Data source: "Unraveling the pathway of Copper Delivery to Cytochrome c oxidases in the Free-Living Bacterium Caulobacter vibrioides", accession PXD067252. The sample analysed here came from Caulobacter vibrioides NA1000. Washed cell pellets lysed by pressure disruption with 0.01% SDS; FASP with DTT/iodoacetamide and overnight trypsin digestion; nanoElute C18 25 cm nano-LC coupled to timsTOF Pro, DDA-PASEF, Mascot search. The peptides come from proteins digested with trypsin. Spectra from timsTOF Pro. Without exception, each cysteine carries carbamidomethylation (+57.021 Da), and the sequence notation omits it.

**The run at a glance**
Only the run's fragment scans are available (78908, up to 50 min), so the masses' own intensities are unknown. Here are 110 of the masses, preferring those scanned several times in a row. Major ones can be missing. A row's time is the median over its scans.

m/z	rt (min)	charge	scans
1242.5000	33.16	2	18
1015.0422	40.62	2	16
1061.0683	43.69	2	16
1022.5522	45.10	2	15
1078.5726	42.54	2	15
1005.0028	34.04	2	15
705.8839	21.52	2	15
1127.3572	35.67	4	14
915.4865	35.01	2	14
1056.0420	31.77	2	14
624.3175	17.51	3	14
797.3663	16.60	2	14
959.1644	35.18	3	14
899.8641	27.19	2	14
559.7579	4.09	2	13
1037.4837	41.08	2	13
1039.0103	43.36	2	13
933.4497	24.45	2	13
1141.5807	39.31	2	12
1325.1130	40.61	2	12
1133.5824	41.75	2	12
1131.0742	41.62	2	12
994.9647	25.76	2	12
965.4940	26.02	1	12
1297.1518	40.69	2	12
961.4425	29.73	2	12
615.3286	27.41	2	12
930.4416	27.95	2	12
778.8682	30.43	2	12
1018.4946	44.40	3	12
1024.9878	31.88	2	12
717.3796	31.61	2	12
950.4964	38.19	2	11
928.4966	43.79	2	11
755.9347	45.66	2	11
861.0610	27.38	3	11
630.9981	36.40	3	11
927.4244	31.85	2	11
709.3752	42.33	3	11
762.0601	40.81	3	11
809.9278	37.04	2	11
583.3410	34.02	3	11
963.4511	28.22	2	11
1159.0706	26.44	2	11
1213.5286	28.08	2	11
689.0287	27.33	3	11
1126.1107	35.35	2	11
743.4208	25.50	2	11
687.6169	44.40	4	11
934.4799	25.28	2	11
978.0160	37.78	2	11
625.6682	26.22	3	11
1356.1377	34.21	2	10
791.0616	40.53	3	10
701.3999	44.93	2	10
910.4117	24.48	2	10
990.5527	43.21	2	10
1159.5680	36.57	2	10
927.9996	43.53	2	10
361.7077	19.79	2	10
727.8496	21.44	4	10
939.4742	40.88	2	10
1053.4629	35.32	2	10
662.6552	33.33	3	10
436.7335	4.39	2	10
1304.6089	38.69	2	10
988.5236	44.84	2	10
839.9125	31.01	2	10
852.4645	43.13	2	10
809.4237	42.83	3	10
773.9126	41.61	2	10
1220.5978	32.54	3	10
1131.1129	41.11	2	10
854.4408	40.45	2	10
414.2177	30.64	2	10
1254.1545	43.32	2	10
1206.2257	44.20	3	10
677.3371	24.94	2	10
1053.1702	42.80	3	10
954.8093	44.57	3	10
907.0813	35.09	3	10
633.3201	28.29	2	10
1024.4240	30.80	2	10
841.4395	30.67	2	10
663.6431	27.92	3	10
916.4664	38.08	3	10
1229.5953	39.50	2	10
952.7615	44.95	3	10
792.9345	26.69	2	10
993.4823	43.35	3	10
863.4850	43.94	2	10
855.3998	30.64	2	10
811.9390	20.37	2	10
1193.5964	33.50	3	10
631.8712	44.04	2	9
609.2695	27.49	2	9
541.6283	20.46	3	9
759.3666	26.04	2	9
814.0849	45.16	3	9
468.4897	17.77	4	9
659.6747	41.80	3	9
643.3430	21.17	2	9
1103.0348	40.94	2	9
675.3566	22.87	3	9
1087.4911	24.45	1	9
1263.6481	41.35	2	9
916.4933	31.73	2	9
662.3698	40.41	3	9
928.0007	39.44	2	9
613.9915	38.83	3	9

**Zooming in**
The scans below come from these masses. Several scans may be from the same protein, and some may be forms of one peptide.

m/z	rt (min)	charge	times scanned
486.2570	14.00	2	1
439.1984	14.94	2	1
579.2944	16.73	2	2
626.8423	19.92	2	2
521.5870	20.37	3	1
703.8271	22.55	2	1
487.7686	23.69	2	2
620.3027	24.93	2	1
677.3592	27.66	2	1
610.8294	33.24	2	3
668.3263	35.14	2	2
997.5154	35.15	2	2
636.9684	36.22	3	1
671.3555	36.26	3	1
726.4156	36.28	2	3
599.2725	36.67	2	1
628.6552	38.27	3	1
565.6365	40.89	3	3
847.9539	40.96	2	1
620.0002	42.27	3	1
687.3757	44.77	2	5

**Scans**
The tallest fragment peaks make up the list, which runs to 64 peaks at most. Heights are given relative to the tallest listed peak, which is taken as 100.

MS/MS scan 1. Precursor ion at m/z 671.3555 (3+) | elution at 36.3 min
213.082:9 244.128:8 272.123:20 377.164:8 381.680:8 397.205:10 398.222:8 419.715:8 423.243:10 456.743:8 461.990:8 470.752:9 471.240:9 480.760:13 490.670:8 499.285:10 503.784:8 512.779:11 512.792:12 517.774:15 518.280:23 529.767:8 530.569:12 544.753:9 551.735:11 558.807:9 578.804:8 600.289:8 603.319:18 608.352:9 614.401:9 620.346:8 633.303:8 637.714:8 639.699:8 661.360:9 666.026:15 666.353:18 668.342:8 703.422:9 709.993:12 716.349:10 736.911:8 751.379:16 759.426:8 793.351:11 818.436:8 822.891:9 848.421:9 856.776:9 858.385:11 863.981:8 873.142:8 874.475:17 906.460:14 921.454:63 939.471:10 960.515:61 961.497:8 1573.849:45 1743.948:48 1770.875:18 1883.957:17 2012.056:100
Candidates:
1. KLMAADAHTIPLFPETEK, probability 90%
From: GPH-family phosphatase (CCNA_01715, A0A0H3C789)
Marked peaks: {"419.715": "b8++", "480.760": "y8++", "517.774": "b10-H2O++", "818.436": "b15++", "921.454": "b9-H2O", "939.471": "b9", "960.515": "y8", "1770.875": "y16", "1883.957": "y17", "2012.056": "p"}

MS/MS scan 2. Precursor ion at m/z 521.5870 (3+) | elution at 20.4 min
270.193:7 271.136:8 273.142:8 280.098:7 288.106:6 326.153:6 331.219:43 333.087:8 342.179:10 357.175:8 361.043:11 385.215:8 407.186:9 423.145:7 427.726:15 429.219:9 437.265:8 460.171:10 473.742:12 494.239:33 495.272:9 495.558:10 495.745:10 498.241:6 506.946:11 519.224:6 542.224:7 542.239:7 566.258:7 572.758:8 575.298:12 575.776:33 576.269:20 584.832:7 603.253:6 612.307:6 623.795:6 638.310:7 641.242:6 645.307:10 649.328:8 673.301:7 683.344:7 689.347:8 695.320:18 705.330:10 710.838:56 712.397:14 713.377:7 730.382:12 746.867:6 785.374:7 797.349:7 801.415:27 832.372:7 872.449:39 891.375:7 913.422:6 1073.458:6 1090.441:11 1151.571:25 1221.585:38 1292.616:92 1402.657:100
Candidates:
1. AAQAAYDAAHFDRR, probability 99%
From: Periplasmic multidrug efflux lipoprotein (CCNA_03218, A0A0H3CCK1)
Marked peaks: {"271.136": "b3", "331.219": "y2", "342.179": "b4", "357.175": "y5-NH3++", "427.726": "y7-H2O++", "429.219": "y3-NH3", "494.239": "y8++", "575.298": "y4-H2O", "575.776": "y9++", "576.269": "b6", "673.301": "b7-H2O", "710.838": "y12++", "730.382": "y5", "801.415": "y6", "872.449": "y7", "1221.585": "y10", "1292.616": "y11", "1402.657": "y12-H2O"}

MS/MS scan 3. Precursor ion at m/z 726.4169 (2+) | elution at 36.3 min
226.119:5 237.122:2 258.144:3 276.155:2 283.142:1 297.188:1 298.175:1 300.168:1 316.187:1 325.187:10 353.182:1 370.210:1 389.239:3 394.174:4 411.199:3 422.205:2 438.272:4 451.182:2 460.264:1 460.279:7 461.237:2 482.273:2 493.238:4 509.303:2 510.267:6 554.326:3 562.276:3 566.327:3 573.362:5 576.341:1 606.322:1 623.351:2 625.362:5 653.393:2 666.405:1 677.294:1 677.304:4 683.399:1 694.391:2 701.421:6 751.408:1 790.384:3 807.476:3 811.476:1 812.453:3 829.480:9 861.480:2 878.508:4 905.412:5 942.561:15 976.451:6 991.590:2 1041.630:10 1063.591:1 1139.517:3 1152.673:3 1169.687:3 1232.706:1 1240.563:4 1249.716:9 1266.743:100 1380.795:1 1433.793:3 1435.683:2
Candidates:
1. ANPQVLQQLAIEK, probability 99%
From: Stomatin/prohibitin-related protein (CCNA_02619, A0A0H3CA87)
Marked peaks: {"226.119": "int(PQ)", "258.144": "y2-H2O", "276.155": "y2", "283.142": "b3", "325.187": "int(PQV)", "370.210": "int(LQQ)", "389.239": "y3", "394.174": "b4-NH3", "411.199": "b4", "438.272": "int(PQVL)", "460.279": "y4", "482.273": "a5", "493.238": "b5-NH3", "510.267": "b5", "566.327": "int(PQVLQ)", "573.362": "y5", "576.341": "y10-H2O++", "606.322": "b6-NH3", "623.351": "b6", "625.362": "y11-NH3++", "694.391": "int(PQVLQQ)", "701.421": "y6", "751.408": "b7", "811.476": "y7-H2O", "812.453": "y7-NH3", "829.480": "y7", "942.561": "y8", "1041.630": "y9", "1063.591": "b10", "1152.673": "y10-NH3", "1169.687": "y10", "1249.716": "y11-NH3", "1266.743": "y11", "1380.795": "y12"}

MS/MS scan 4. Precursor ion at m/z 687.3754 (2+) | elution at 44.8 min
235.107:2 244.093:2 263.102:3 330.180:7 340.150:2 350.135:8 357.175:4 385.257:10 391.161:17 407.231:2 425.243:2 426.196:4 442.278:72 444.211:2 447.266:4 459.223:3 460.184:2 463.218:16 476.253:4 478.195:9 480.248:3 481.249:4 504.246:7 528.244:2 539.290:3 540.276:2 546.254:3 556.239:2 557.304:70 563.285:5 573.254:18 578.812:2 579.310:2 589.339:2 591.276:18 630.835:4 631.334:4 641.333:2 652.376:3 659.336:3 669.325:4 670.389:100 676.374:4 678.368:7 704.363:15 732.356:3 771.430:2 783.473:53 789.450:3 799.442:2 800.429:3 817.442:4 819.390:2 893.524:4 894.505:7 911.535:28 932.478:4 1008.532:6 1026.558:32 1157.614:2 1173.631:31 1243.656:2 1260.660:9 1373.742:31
Candidates:
1. LSFDQLLDGPIR, probability 99%
From: Stomatin/prohibitin-related protein (CCNA_02619, A0A0H3CA87)
Marked peaks: {"235.107": "int(SF)", "244.093": "int(DQ)", "263.102": "int(FD)", "330.180": "b3-H2O", "350.135": "int(SFD)", "357.175": "int(DQL)", "385.257": "y3", "391.161": "int(FDQ)", "442.278": "y4", "447.266": "y8-H2O++", "463.218": "b4", "478.195": "int(SFDQ)", "504.246": "int(FDQL)", "539.290": "y5-H2O", "540.276": "y5-NH3", "557.304": "y5", "563.285": "a5", "591.276": "b5", "630.835": "y11++", "631.334": "y11++ isotope", "652.376": "y6-H2O", "670.389": "y6", "678.368": "p-H2O++", "704.363": "b6", "783.473": "y7", "789.450": "a7", "799.442": "b7-H2O", "817.442": "b7", "893.524": "y8-H2O", "894.505": "y8-NH3", "911.535": "y8", "932.478": "b8", "1026.558": "y9", "1173.631": "y10", "1260.660": "y11", "1373.742": "p"}

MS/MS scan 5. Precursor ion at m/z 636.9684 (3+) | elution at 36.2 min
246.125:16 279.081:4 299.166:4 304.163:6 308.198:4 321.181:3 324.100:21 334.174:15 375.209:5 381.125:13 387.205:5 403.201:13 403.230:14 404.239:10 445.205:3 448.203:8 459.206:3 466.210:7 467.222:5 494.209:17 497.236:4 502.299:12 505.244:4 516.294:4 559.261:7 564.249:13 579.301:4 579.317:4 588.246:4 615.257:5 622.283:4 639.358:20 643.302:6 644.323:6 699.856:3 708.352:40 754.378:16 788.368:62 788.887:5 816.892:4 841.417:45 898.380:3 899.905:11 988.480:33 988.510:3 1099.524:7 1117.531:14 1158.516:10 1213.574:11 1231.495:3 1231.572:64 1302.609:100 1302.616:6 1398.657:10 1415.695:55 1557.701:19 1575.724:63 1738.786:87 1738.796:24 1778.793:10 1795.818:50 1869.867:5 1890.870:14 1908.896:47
Candidates:
1. LGYCLANEFSDHVVER, probability 99%
From: Fumarylacetoacetate (FAA) hydrolase family protein (CCNA_01486, A0A0H3C821)
Marked peaks: {"304.163": "y2", "324.100": "int(YC)", "334.174": "b3", "381.125": "int(GYC)", "403.230": "y3", "459.206": "int(CLAN)", "466.210": "a4", "494.209": "b4", "502.299": "y4", "559.261": "y9++", "639.358": "y5", "643.302": "y11-NH3++", "708.352": "y12++", "754.378": "y6", "788.368": "y13++", "841.417": "y7", "988.480": "y8", "1099.524": "y9-H2O", "1117.531": "y9", "1213.574": "y10-H2O", "1231.572": "y10", "1302.609": "y11", "1398.657": "y12-NH3", "1415.695": "y12", "1557.701": "y13-H2O", "1575.724": "y13", "1738.786": "y14", "1778.793": "y15-NH3", "1795.818": "y15", "1908.896": "p"}

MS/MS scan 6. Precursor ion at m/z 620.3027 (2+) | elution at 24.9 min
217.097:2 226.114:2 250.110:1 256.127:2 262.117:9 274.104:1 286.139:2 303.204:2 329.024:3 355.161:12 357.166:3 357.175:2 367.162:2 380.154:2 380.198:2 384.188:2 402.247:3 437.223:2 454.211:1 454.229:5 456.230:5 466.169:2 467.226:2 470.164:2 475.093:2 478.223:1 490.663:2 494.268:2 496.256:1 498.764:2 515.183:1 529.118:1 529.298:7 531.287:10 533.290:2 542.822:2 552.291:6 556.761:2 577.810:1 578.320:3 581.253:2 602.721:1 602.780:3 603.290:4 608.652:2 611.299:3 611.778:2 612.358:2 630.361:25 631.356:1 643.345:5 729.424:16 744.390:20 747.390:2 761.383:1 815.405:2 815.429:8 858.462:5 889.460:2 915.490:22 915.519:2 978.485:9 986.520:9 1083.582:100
Candidates:
1. FNYATNPEGVK, probability 99%
From: Family 67 glycosyl hydrolase protein (CCNA_00578, A0A0H3C783)
Marked peaks: {"262.117": "b2", "303.204": "y3", "529.298": "y5", "611.299": "p-H2O++", "643.345": "y6", "744.390": "y7", "815.429": "y8", "978.485": "y9"}

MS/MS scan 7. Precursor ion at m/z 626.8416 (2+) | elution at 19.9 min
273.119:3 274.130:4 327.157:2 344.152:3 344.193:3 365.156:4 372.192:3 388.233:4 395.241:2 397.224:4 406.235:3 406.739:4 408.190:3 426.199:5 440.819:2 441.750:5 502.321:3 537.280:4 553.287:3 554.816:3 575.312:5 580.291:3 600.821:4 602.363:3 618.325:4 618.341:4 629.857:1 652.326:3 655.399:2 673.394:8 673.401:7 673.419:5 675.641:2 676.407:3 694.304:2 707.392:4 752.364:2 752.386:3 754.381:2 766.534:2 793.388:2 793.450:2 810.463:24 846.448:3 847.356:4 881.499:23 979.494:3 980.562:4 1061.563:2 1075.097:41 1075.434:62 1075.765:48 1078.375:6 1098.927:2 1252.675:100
Candidates:
1. SGQVAHATLNVR, probability 99%
From: Periplasmic multidrug efflux lipoprotein (CCNA_03218, A0A0H3CCK1)
Marked peaks: {"273.119": "b3", "344.193": "a4", "372.192": "b4", "388.233": "y3", "397.224": "y7-NH3++", "426.199": "b5-NH3", "554.816": "y10++", "580.291": "b6", "602.363": "y5", "618.325": "p-NH3++", "655.399": "y6-H2O", "673.401": "y6", "752.364": "b8", "810.463": "y7", "881.499": "y8", "979.494": "b10", "980.562": "y9", "1252.675": "p"}

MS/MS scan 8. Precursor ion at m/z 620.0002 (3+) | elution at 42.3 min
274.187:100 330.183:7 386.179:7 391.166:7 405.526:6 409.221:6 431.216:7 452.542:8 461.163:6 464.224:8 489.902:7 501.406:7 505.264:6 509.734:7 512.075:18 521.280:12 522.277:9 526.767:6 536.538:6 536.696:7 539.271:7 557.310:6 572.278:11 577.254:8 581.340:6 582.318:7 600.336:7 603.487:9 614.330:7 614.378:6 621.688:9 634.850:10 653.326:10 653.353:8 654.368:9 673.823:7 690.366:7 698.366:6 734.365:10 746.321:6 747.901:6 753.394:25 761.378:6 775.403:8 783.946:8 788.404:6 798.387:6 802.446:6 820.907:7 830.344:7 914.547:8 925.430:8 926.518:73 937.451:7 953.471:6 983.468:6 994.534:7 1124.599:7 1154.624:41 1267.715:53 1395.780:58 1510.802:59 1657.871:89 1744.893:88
Relative to scan 4, the neutral mass is about 484.24 Da heavier. Shifted by that mass: that scan's y4 to 926.518 (y8 here), y6 to 1154.624 (y10 here), y7 to 1267.715 (y11 here), y8 to 1395.780 (y12 here), y9 to 1510.802 (y13 here).
Candidates:
1. LSFDQLLDGPIRNDVR, probability 99%
From: Stomatin/prohibitin-related protein (CCNA_02619, A0A0H3CA87)
Marked peaks: {"274.187": "y2", "330.183": "y5++", "386.179": "int(RND)", "521.280": "y9++", "614.330": "p-NH3+++", "926.518": "y8", "1154.624": "y10", "1267.715": "y11", "1395.780": "y12", "1510.802": "y13", "1657.871": "y14", "1744.893": "y15"}

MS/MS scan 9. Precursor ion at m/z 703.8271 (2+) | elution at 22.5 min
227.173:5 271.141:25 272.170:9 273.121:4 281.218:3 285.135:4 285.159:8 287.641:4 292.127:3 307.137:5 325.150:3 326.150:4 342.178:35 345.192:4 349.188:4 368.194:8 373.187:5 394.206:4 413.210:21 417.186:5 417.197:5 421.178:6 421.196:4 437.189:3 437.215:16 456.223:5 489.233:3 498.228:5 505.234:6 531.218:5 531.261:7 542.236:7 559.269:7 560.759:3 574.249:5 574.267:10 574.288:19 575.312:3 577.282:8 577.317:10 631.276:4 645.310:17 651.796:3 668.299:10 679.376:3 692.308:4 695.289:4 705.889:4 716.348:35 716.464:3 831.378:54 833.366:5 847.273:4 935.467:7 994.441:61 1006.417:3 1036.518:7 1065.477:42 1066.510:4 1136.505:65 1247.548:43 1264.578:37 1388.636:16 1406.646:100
Compared with scan 2, this peptide measures about 156.10 Da lighter. Shared peaks include that scan's b3 and b4. Shifted by that mass: scan 2's y6 to 645.310 (y5 here), y7 to 716.348 (y6 here), y10 to 1065.477 (y9 here), y11 to 1136.505 (y10 here).
Candidates:
1. AAQAAYDAAHFDR, probability 99%
From: Periplasmic multidrug efflux lipoprotein (CCNA_03218, A0A0H3CCK1)
Marked peaks: {"271.141": "b3", "273.121": "y2-NH3", "285.135": "int(HF)", "325.150": "b4-NH3", "342.178": "b4", "413.210": "b5", "437.215": "y3", "574.267": "y4", "645.310": "y5", "668.299": "y12++", "716.348": "y6", "831.378": "y7", "833.366": "b9", "994.441": "y8", "1065.477": "y9", "1136.505": "y10", "1247.548": "y11-NH3", "1264.578": "y11", "1406.646": "p"}

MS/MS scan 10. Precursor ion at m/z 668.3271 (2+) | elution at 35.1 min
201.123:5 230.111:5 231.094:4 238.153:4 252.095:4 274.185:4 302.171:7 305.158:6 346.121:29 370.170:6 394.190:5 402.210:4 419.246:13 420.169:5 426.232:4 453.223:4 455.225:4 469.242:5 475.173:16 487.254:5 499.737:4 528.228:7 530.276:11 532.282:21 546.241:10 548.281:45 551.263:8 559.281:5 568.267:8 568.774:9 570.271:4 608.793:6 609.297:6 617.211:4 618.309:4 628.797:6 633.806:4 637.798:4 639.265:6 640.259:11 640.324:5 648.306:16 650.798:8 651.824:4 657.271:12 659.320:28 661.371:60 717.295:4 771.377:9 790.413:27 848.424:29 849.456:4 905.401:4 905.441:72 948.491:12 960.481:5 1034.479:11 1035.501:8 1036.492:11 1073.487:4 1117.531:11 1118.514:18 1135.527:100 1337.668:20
Candidates:
1. TVTEDEIEMLR, probability 99%
From: GPH-family phosphatase (CCNA_01715, A0A0H3C789)
Marked peaks: {"201.123": "b2", "302.171": "b3", "346.121": "int(TED)", "419.246": "y3", "453.223": "y7++", "528.228": "b5-H2O", "530.276": "y4-H2O", "546.241": "b5", "548.281": "y4", "568.267": "y9++", "608.793": "y10-H2O++", "609.297": "y10-H2O++ isotope", "657.271": "b6-H2O", "659.320": "p-H2O++", "661.371": "y5", "790.413": "y6", "905.441": "y7", "1034.479": "y8", "1117.531": "y9-H2O", "1118.514": "y9-NH3", "1135.527": "y9"}

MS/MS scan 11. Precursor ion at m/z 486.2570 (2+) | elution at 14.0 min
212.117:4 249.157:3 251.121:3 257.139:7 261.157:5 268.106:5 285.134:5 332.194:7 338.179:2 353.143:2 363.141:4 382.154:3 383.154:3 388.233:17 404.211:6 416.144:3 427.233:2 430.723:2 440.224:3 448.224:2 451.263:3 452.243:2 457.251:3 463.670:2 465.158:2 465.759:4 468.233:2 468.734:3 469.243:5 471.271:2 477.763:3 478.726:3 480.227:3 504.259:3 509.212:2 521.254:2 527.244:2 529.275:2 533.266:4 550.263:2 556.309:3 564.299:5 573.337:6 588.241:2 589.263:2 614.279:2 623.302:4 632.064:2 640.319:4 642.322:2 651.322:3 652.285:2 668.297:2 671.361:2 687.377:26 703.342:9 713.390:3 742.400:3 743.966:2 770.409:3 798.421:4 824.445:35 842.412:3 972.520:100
Candidates:
1. FHNQIAGGK, probability 99%
From: Family 67 glycosyl hydrolase protein (CCNA_00578, A0A0H3C783)
Marked peaks: {"257.139": "a2", "261.157": "y3", "285.134": "b2", "332.194": "y4", "382.154": "b3-NH3", "404.211": "y8-NH3++", "427.233": "int(NQIA)", "527.244": "b4", "556.309": "y6-NH3", "573.337": "y6", "623.302": "b5-NH3", "640.319": "b5", "687.377": "y7", "824.445": "y8"}

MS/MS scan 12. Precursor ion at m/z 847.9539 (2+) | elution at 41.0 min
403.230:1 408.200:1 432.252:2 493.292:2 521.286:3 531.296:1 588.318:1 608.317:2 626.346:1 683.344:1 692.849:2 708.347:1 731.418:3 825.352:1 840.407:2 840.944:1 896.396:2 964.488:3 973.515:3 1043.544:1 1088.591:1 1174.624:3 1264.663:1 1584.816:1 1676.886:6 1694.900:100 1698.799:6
Candidates:
1. HGVNISQLDWIGSIR, probability 90%
From: Stomatin/prohibitin-related protein (CCNA_02619, A0A0H3CA87)
Marked peaks: {"408.200": "b4", "493.292": "a5", "521.286": "b5", "608.317": "b6", "731.418": "y6", "964.488": "b9", "1174.624": "y10", "1694.900": "p"}

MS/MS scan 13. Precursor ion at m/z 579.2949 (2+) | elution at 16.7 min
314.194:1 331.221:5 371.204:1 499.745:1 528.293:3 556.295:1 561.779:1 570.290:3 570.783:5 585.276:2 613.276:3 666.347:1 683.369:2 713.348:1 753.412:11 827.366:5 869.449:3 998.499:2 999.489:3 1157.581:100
Candidates:
1. AAFDAHVDRR, probability 90%
From: DUF2939 domain-containing protein (CCNA_00039, A0A0H3C4C3)
Marked peaks: {"314.194": "y2-NH3", "331.221": "y2", "371.204": "int(VDR)", "499.745": "y8-NH3++", "528.293": "y4-NH3", "570.290": "p-H2O++", "570.783": "p-NH3++", "585.276": "a6", "613.276": "b6", "753.412": "y6", "827.366": "b8", "998.499": "y8-NH3", "1157.581": "p"}

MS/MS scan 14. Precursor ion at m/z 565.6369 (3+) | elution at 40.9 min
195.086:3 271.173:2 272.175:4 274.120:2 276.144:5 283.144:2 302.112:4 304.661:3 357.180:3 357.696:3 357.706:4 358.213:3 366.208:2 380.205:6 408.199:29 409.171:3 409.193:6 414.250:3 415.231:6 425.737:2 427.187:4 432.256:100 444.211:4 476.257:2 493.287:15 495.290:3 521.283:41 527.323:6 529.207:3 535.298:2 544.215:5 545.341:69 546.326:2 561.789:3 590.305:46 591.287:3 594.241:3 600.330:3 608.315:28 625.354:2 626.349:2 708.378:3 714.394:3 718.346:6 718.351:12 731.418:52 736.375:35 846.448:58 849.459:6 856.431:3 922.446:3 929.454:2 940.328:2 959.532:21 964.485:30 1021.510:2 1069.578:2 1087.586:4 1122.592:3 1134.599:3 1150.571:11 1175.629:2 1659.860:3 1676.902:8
The same neutral mass as scan 12, in a different charge state and at about the same time. The peaks in common include scan 12's b4, b5, b6, b9 and y6.
Candidates:
1. HGVNISQLDWIGSIR, probability 99%
From: Stomatin/prohibitin-related protein (CCNA_02619, A0A0H3CA87)
Marked peaks: {"195.086": "b2", "271.173": "y2-NH3", "274.120": "int(DW-CO)", "276.144": "b3-H2O", "302.112": "int(DW)", "304.661": "b6++", "357.696": "y6-NH3++", "358.213": "y3-NH3", "380.205": "a4", "408.199": "b4", "414.250": "y4-H2O", "415.231": "y4-NH3", "432.256": "y4", "444.211": "int(SQLD)", "493.287": "a5", "521.283": "b5", "535.298": "y9-H2O++", "545.341": "y5", "590.305": "b6-H2O", "591.287": "b6-NH3", "608.315": "b6", "708.378": "a7", "714.394": "y6-NH3", "731.418": "y6", "736.375": "b7", "846.448": "y7", "849.459": "b8", "959.532": "y8", "964.485": "b9", "1069.578": "y9-H2O", "1087.586": "y9", "1150.571": "b10"}

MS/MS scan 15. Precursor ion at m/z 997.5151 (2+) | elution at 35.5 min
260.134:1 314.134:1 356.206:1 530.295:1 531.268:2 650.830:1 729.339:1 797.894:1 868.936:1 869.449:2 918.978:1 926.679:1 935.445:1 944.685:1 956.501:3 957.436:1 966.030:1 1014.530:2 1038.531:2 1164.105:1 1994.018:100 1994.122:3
Candidates:
1. SAVAAEAEKVGVETLYSGGR, probability 60%
2. other, probability 40%
From: Stomatin/prohibitin-related protein (CCNA_02619, A0A0H3CA87), if the peptide is right
Marked peaks: {"729.339": "b8", "797.894": "y15++", "868.936": "y17++", "956.501": "b10", "1038.531": "y10", "1994.018": "p"}

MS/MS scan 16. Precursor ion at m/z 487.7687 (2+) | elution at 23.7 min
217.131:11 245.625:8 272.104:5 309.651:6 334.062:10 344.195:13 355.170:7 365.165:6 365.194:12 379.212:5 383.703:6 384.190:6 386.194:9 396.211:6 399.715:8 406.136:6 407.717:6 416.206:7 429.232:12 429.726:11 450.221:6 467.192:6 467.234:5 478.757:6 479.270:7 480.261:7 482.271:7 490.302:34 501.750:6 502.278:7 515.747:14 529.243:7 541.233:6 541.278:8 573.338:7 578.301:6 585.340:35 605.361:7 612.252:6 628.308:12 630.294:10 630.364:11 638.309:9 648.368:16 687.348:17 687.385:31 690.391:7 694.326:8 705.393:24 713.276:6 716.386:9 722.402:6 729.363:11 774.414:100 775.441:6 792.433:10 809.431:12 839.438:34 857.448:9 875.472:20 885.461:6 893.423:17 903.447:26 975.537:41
Candidates: no confident match

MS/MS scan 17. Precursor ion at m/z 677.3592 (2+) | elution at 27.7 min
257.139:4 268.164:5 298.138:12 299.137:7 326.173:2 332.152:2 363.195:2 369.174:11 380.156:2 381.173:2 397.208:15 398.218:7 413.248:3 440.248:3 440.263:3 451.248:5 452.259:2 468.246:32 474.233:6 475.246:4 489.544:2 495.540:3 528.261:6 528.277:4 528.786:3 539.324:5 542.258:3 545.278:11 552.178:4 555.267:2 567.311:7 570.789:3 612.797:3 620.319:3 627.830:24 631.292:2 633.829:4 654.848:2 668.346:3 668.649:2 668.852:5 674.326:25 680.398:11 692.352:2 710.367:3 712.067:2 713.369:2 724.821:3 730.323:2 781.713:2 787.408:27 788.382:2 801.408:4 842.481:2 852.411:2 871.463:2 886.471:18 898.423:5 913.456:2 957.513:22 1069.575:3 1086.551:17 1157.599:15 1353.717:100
Candidates:
1. VPAEAVLEANGQR, probability 99%
From: Periplasmic multidrug efflux lipoprotein (CCNA_03218, A0A0H3CCK1)
Marked peaks: {"268.164": "b3", "298.138": "int(PAE)", "369.174": "int(PAEA)", "397.208": "b4", "440.248": "a5", "468.246": "b5", "474.233": "y4", "528.261": "y5-NH3", "545.278": "y5", "567.311": "b6", "570.789": "y11-NH3++", "627.830": "y12++", "668.346": "p-H2O++", "668.852": "p-NH3++", "674.326": "y6", "680.398": "b7", "787.408": "y7", "886.471": "y8", "957.513": "y9", "1086.551": "y10", "1157.599": "y11", "1353.717": "p"}

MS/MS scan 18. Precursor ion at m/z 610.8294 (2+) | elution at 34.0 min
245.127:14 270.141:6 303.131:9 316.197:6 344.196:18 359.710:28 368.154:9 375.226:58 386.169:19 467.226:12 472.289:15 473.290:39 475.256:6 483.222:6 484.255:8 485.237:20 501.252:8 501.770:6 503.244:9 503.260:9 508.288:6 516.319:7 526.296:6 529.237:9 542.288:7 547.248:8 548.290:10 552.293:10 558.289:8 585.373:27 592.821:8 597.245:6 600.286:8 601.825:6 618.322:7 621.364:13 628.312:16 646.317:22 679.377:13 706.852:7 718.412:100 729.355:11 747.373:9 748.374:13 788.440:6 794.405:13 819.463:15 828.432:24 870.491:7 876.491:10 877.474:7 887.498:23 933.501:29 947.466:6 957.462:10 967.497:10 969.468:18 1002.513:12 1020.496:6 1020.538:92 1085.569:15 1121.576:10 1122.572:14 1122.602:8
Candidates:
1. VTSGGTPFVKID, probability 99%
From: Stomatin/prohibitin-related protein (CCNA_02619, A0A0H3CA87)
Marked peaks: {"245.127": "int(PF)", "270.141": "b3-H2O", "303.131": "int(TSGG)", "344.196": "int(PFV)", "359.710": "y6++", "375.226": "y3", "472.289": "int(PFVK)", "485.237": "b6-H2O", "501.770": "y10-H2O++", "503.244": "b6", "552.293": "y11-H2O++", "585.373": "int(PFVKI)", "601.825": "p-H2O++", "621.364": "y5", "718.412": "y6", "729.355": "b8-H2O", "747.373": "b8", "819.463": "y7", "828.432": "b9-H2O", "876.491": "y8", "933.501": "y9", "1002.513": "y10-H2O", "1020.538": "y10", "1121.576": "y11", "1122.572": "y11 isotope"}

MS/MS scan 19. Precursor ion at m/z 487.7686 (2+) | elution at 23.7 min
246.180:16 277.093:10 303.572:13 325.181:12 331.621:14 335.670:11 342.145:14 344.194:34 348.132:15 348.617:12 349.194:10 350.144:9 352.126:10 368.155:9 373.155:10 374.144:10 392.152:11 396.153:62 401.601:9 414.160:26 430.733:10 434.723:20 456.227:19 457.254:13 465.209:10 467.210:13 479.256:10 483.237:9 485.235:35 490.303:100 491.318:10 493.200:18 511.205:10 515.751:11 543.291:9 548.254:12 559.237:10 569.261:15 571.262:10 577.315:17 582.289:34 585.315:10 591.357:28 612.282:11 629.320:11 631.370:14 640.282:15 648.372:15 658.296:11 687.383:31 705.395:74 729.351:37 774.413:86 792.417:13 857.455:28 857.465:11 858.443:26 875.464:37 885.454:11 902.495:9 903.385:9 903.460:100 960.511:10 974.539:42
Candidates:
1. VTS(-18.01)GGTPFVK, probability 60%
2. VT(-18.01)SGGTPFVK, probability 30%
From: Stomatin/prohibitin-related protein (CCNA_02619, A0A0H3CA87)
Marked peaks (top candidate): {"246.180": "y2", "344.194": "y7-H2O++", "479.256": "p-NH3++", "485.235": "b6", "490.303": "y4", "582.289": "b7", "591.357": "y5", "648.372": "y6", "687.383": "y7-H2O", "705.395": "y7", "729.351": "b8", "774.413": "y8", "857.455": "y9-H2O", "858.443": "y9-NH3", "875.464": "y9"}

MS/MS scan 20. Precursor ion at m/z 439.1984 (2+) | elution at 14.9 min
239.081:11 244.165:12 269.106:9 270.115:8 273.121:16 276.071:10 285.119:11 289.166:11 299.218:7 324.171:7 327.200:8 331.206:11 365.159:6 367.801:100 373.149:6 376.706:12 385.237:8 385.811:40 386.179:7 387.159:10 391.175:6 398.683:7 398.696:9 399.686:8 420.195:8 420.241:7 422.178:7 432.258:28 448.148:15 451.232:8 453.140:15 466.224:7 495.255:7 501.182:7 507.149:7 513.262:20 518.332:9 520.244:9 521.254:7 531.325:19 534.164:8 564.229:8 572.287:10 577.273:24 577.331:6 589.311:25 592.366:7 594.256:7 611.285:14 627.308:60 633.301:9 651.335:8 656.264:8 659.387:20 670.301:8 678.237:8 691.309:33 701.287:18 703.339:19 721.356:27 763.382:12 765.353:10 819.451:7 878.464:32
Candidates:
1. WNGEM(+15.99)PK, probability 90%
From: Stomatin/prohibitin-related protein (CCNA_02619, A0A0H3CA87)
Marked peaks: {"244.165": "y2", "327.200": "y3-CH4SO", "520.244": "y4", "577.273": "y5", "627.308": "y6-CH4SO", "691.309": "y6"}

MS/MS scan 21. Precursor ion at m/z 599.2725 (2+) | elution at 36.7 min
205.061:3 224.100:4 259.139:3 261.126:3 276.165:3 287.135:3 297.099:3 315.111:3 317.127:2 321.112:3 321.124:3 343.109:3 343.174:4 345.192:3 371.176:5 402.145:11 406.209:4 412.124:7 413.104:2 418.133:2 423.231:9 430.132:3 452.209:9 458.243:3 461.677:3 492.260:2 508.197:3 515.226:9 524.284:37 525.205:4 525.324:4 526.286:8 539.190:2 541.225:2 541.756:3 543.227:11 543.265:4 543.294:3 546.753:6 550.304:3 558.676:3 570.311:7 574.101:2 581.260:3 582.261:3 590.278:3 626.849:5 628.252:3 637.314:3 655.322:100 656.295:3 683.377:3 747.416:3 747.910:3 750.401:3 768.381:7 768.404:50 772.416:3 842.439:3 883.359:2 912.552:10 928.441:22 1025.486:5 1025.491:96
Candidates:
1. DGPCLMTFTR, probability 99%
From: DUF2939 domain-containing protein (CCNA_00039, A0A0H3C4C3)
Marked peaks: {"259.139": "y2-NH3", "276.165": "y2", "315.111": "int(GPC)", "371.176": "int(PCL)", "402.145": "a4", "406.209": "y3-NH3", "412.124": "b4-H2O", "423.231": "y3", "430.132": "b4", "515.226": "a5", "524.284": "y4", "525.205": "b5-H2O", "541.756": "y9++", "543.227": "b5", "590.278": "p-H2O++", "637.314": "y5-H2O", "655.322": "y5", "750.401": "y6-H2O", "768.404": "y6", "928.441": "y7", "1025.491": "y8"}

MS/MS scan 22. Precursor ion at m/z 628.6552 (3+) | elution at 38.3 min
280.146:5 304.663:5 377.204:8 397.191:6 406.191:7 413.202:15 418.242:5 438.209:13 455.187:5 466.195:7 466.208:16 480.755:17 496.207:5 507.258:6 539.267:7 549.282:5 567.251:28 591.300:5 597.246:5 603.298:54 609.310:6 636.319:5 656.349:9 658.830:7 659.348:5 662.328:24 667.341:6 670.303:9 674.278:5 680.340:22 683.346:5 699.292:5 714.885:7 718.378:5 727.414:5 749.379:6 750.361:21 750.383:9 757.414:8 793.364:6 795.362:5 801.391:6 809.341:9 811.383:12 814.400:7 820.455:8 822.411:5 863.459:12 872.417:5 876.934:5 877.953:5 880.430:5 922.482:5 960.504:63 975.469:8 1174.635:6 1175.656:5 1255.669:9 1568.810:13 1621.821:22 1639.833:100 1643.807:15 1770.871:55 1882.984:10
Compared with scan 1, the neutral mass is about 128.10 Da lighter. Shared peaks include that scan's y8, y8++ and y16. Shifted by that mass: scan 1's b9 to 811.383 (b8 here).
Candidates:
1. LMAADAHTIPLFPETEK, probability 99%
From: GPH-family phosphatase (CCNA_01715, A0A0H3C789)
Marked peaks: {"377.204": "y3", "397.191": "b8-H2O++", "406.191": "b8++", "480.755": "y8++", "603.298": "y5", "656.349": "y11++", "683.346": "y12-NH3++", "749.379": "y13++", "750.361": "y6", "793.364": "b8-H2O", "811.383": "b8", "863.459": "y7", "876.934": "y16-H2O++", "960.504": "y8", "1174.635": "y10", "1568.810": "y14", "1621.821": "y15-H2O", "1639.833": "y15", "1770.871": "y16"}

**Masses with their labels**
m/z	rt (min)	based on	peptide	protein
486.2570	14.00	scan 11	FHNQIAGGK	Family 67 glycosyl hydrolase protein (A0A0H3C783)
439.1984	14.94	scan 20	WNGEM(+15.99)PK	Stomatin/prohibitin-related protein (A0A0H3CA87)
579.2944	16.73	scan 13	AAFDAHVDRR	DUF2939 domain-containing protein (A0A0H3C4C3)
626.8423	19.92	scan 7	SGQVAHATLNVR	Periplasmic multidrug efflux lipoprotein (A0A0H3CCK1)
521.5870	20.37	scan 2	AAQAAYDAAHFDRR	Periplasmic multidrug efflux lipoprotein (A0A0H3CCK1)
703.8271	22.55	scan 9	AAQAAYDAAHFDR	Periplasmic multidrug efflux lipoprotein (A0A0H3CCK1)
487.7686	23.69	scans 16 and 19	VTS(-18.01)GGTPFVK (site uncertain)	Stomatin/prohibitin-related protein (A0A0H3CA87)
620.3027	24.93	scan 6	FNYATNPEGVK	Family 67 glycosyl hydrolase protein (A0A0H3C783)
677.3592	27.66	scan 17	VPAEAVLEANGQR	Periplasmic multidrug efflux lipoprotein (A0A0H3CCK1)
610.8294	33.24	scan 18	VTSGGTPFVKID	Stomatin/prohibitin-related protein (A0A0H3CA87)
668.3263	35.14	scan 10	TVTEDEIEMLR	GPH-family phosphatase (A0A0H3C789)
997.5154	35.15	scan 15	SAVAAEAEKVGVETLYSGGR (uncertain)	Stomatin/prohibitin-related protein (A0A0H3CA87), if the peptide is right
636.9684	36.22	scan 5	LGYCLANEFSDHVVER	Fumarylacetoacetate (FAA) hydrolase family protein (A0A0H3C821)
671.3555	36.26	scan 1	KLMAADAHTIPLFPETEK	GPH-family phosphatase (A0A0H3C789)
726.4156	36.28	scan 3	ANPQVLQQLAIEK	Stomatin/prohibitin-related protein (A0A0H3CA87)
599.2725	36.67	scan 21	DGPCLMTFTR	DUF2939 domain-containing protein (A0A0H3C4C3)
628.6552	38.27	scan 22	LMAADAHTIPLFPETEK	GPH-family phosphatase (A0A0H3C789)
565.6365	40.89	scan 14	HGVNISQLDWIGSIR	Stomatin/prohibitin-related protein (A0A0H3CA87)
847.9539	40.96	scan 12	HGVNISQLDWIGSIR	Stomatin/prohibitin-related protein (A0A0H3CA87)
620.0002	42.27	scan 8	LSFDQLLDGPIRNDVR	Stomatin/prohibitin-related protein (A0A0H3CA87)
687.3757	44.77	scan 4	LSFDQLLDGPIR	Stomatin/prohibitin-related protein (A0A0H3CA87)

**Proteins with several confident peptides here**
- Scans 1, 10 and 22: 3 peptides of GPH-family phosphatase (CCNA_01715, A0A0H3C789). These scans cover residues 48-58 and 85-102 of its 228 residues.
- Scans 2, 7, 9 and 17: 4 peptides of Periplasmic multidrug efflux lipoprotein (CCNA_03218, A0A0H3CCK1). These scans cover residues 145-158, 262-273 and 285-297 of its 358 residues.
- Scans 3, 4, 8, 12, 14, 18, 19 and 20: 7 peptides of Stomatin/prohibitin-related protein (CCNA_02619, A0A0H3CA87). These scans cover residues 147-162, 200-214 and 270-301 of its 301 residues. Scan 15 may belong here too.
- Scans 6 and 11: 2 peptides of Family 67 glycosyl hydrolase protein (CCNA_00578, A0A0H3C783). These scans cover residues 305-315 and 647-655 of its 845 residues.
- Scans 13 and 21: 2 peptides of DUF2939 domain-containing protein (CCNA_00039, A0A0H3C4C3). These scans cover residues 46-55 and 143-152 of its 172 residues.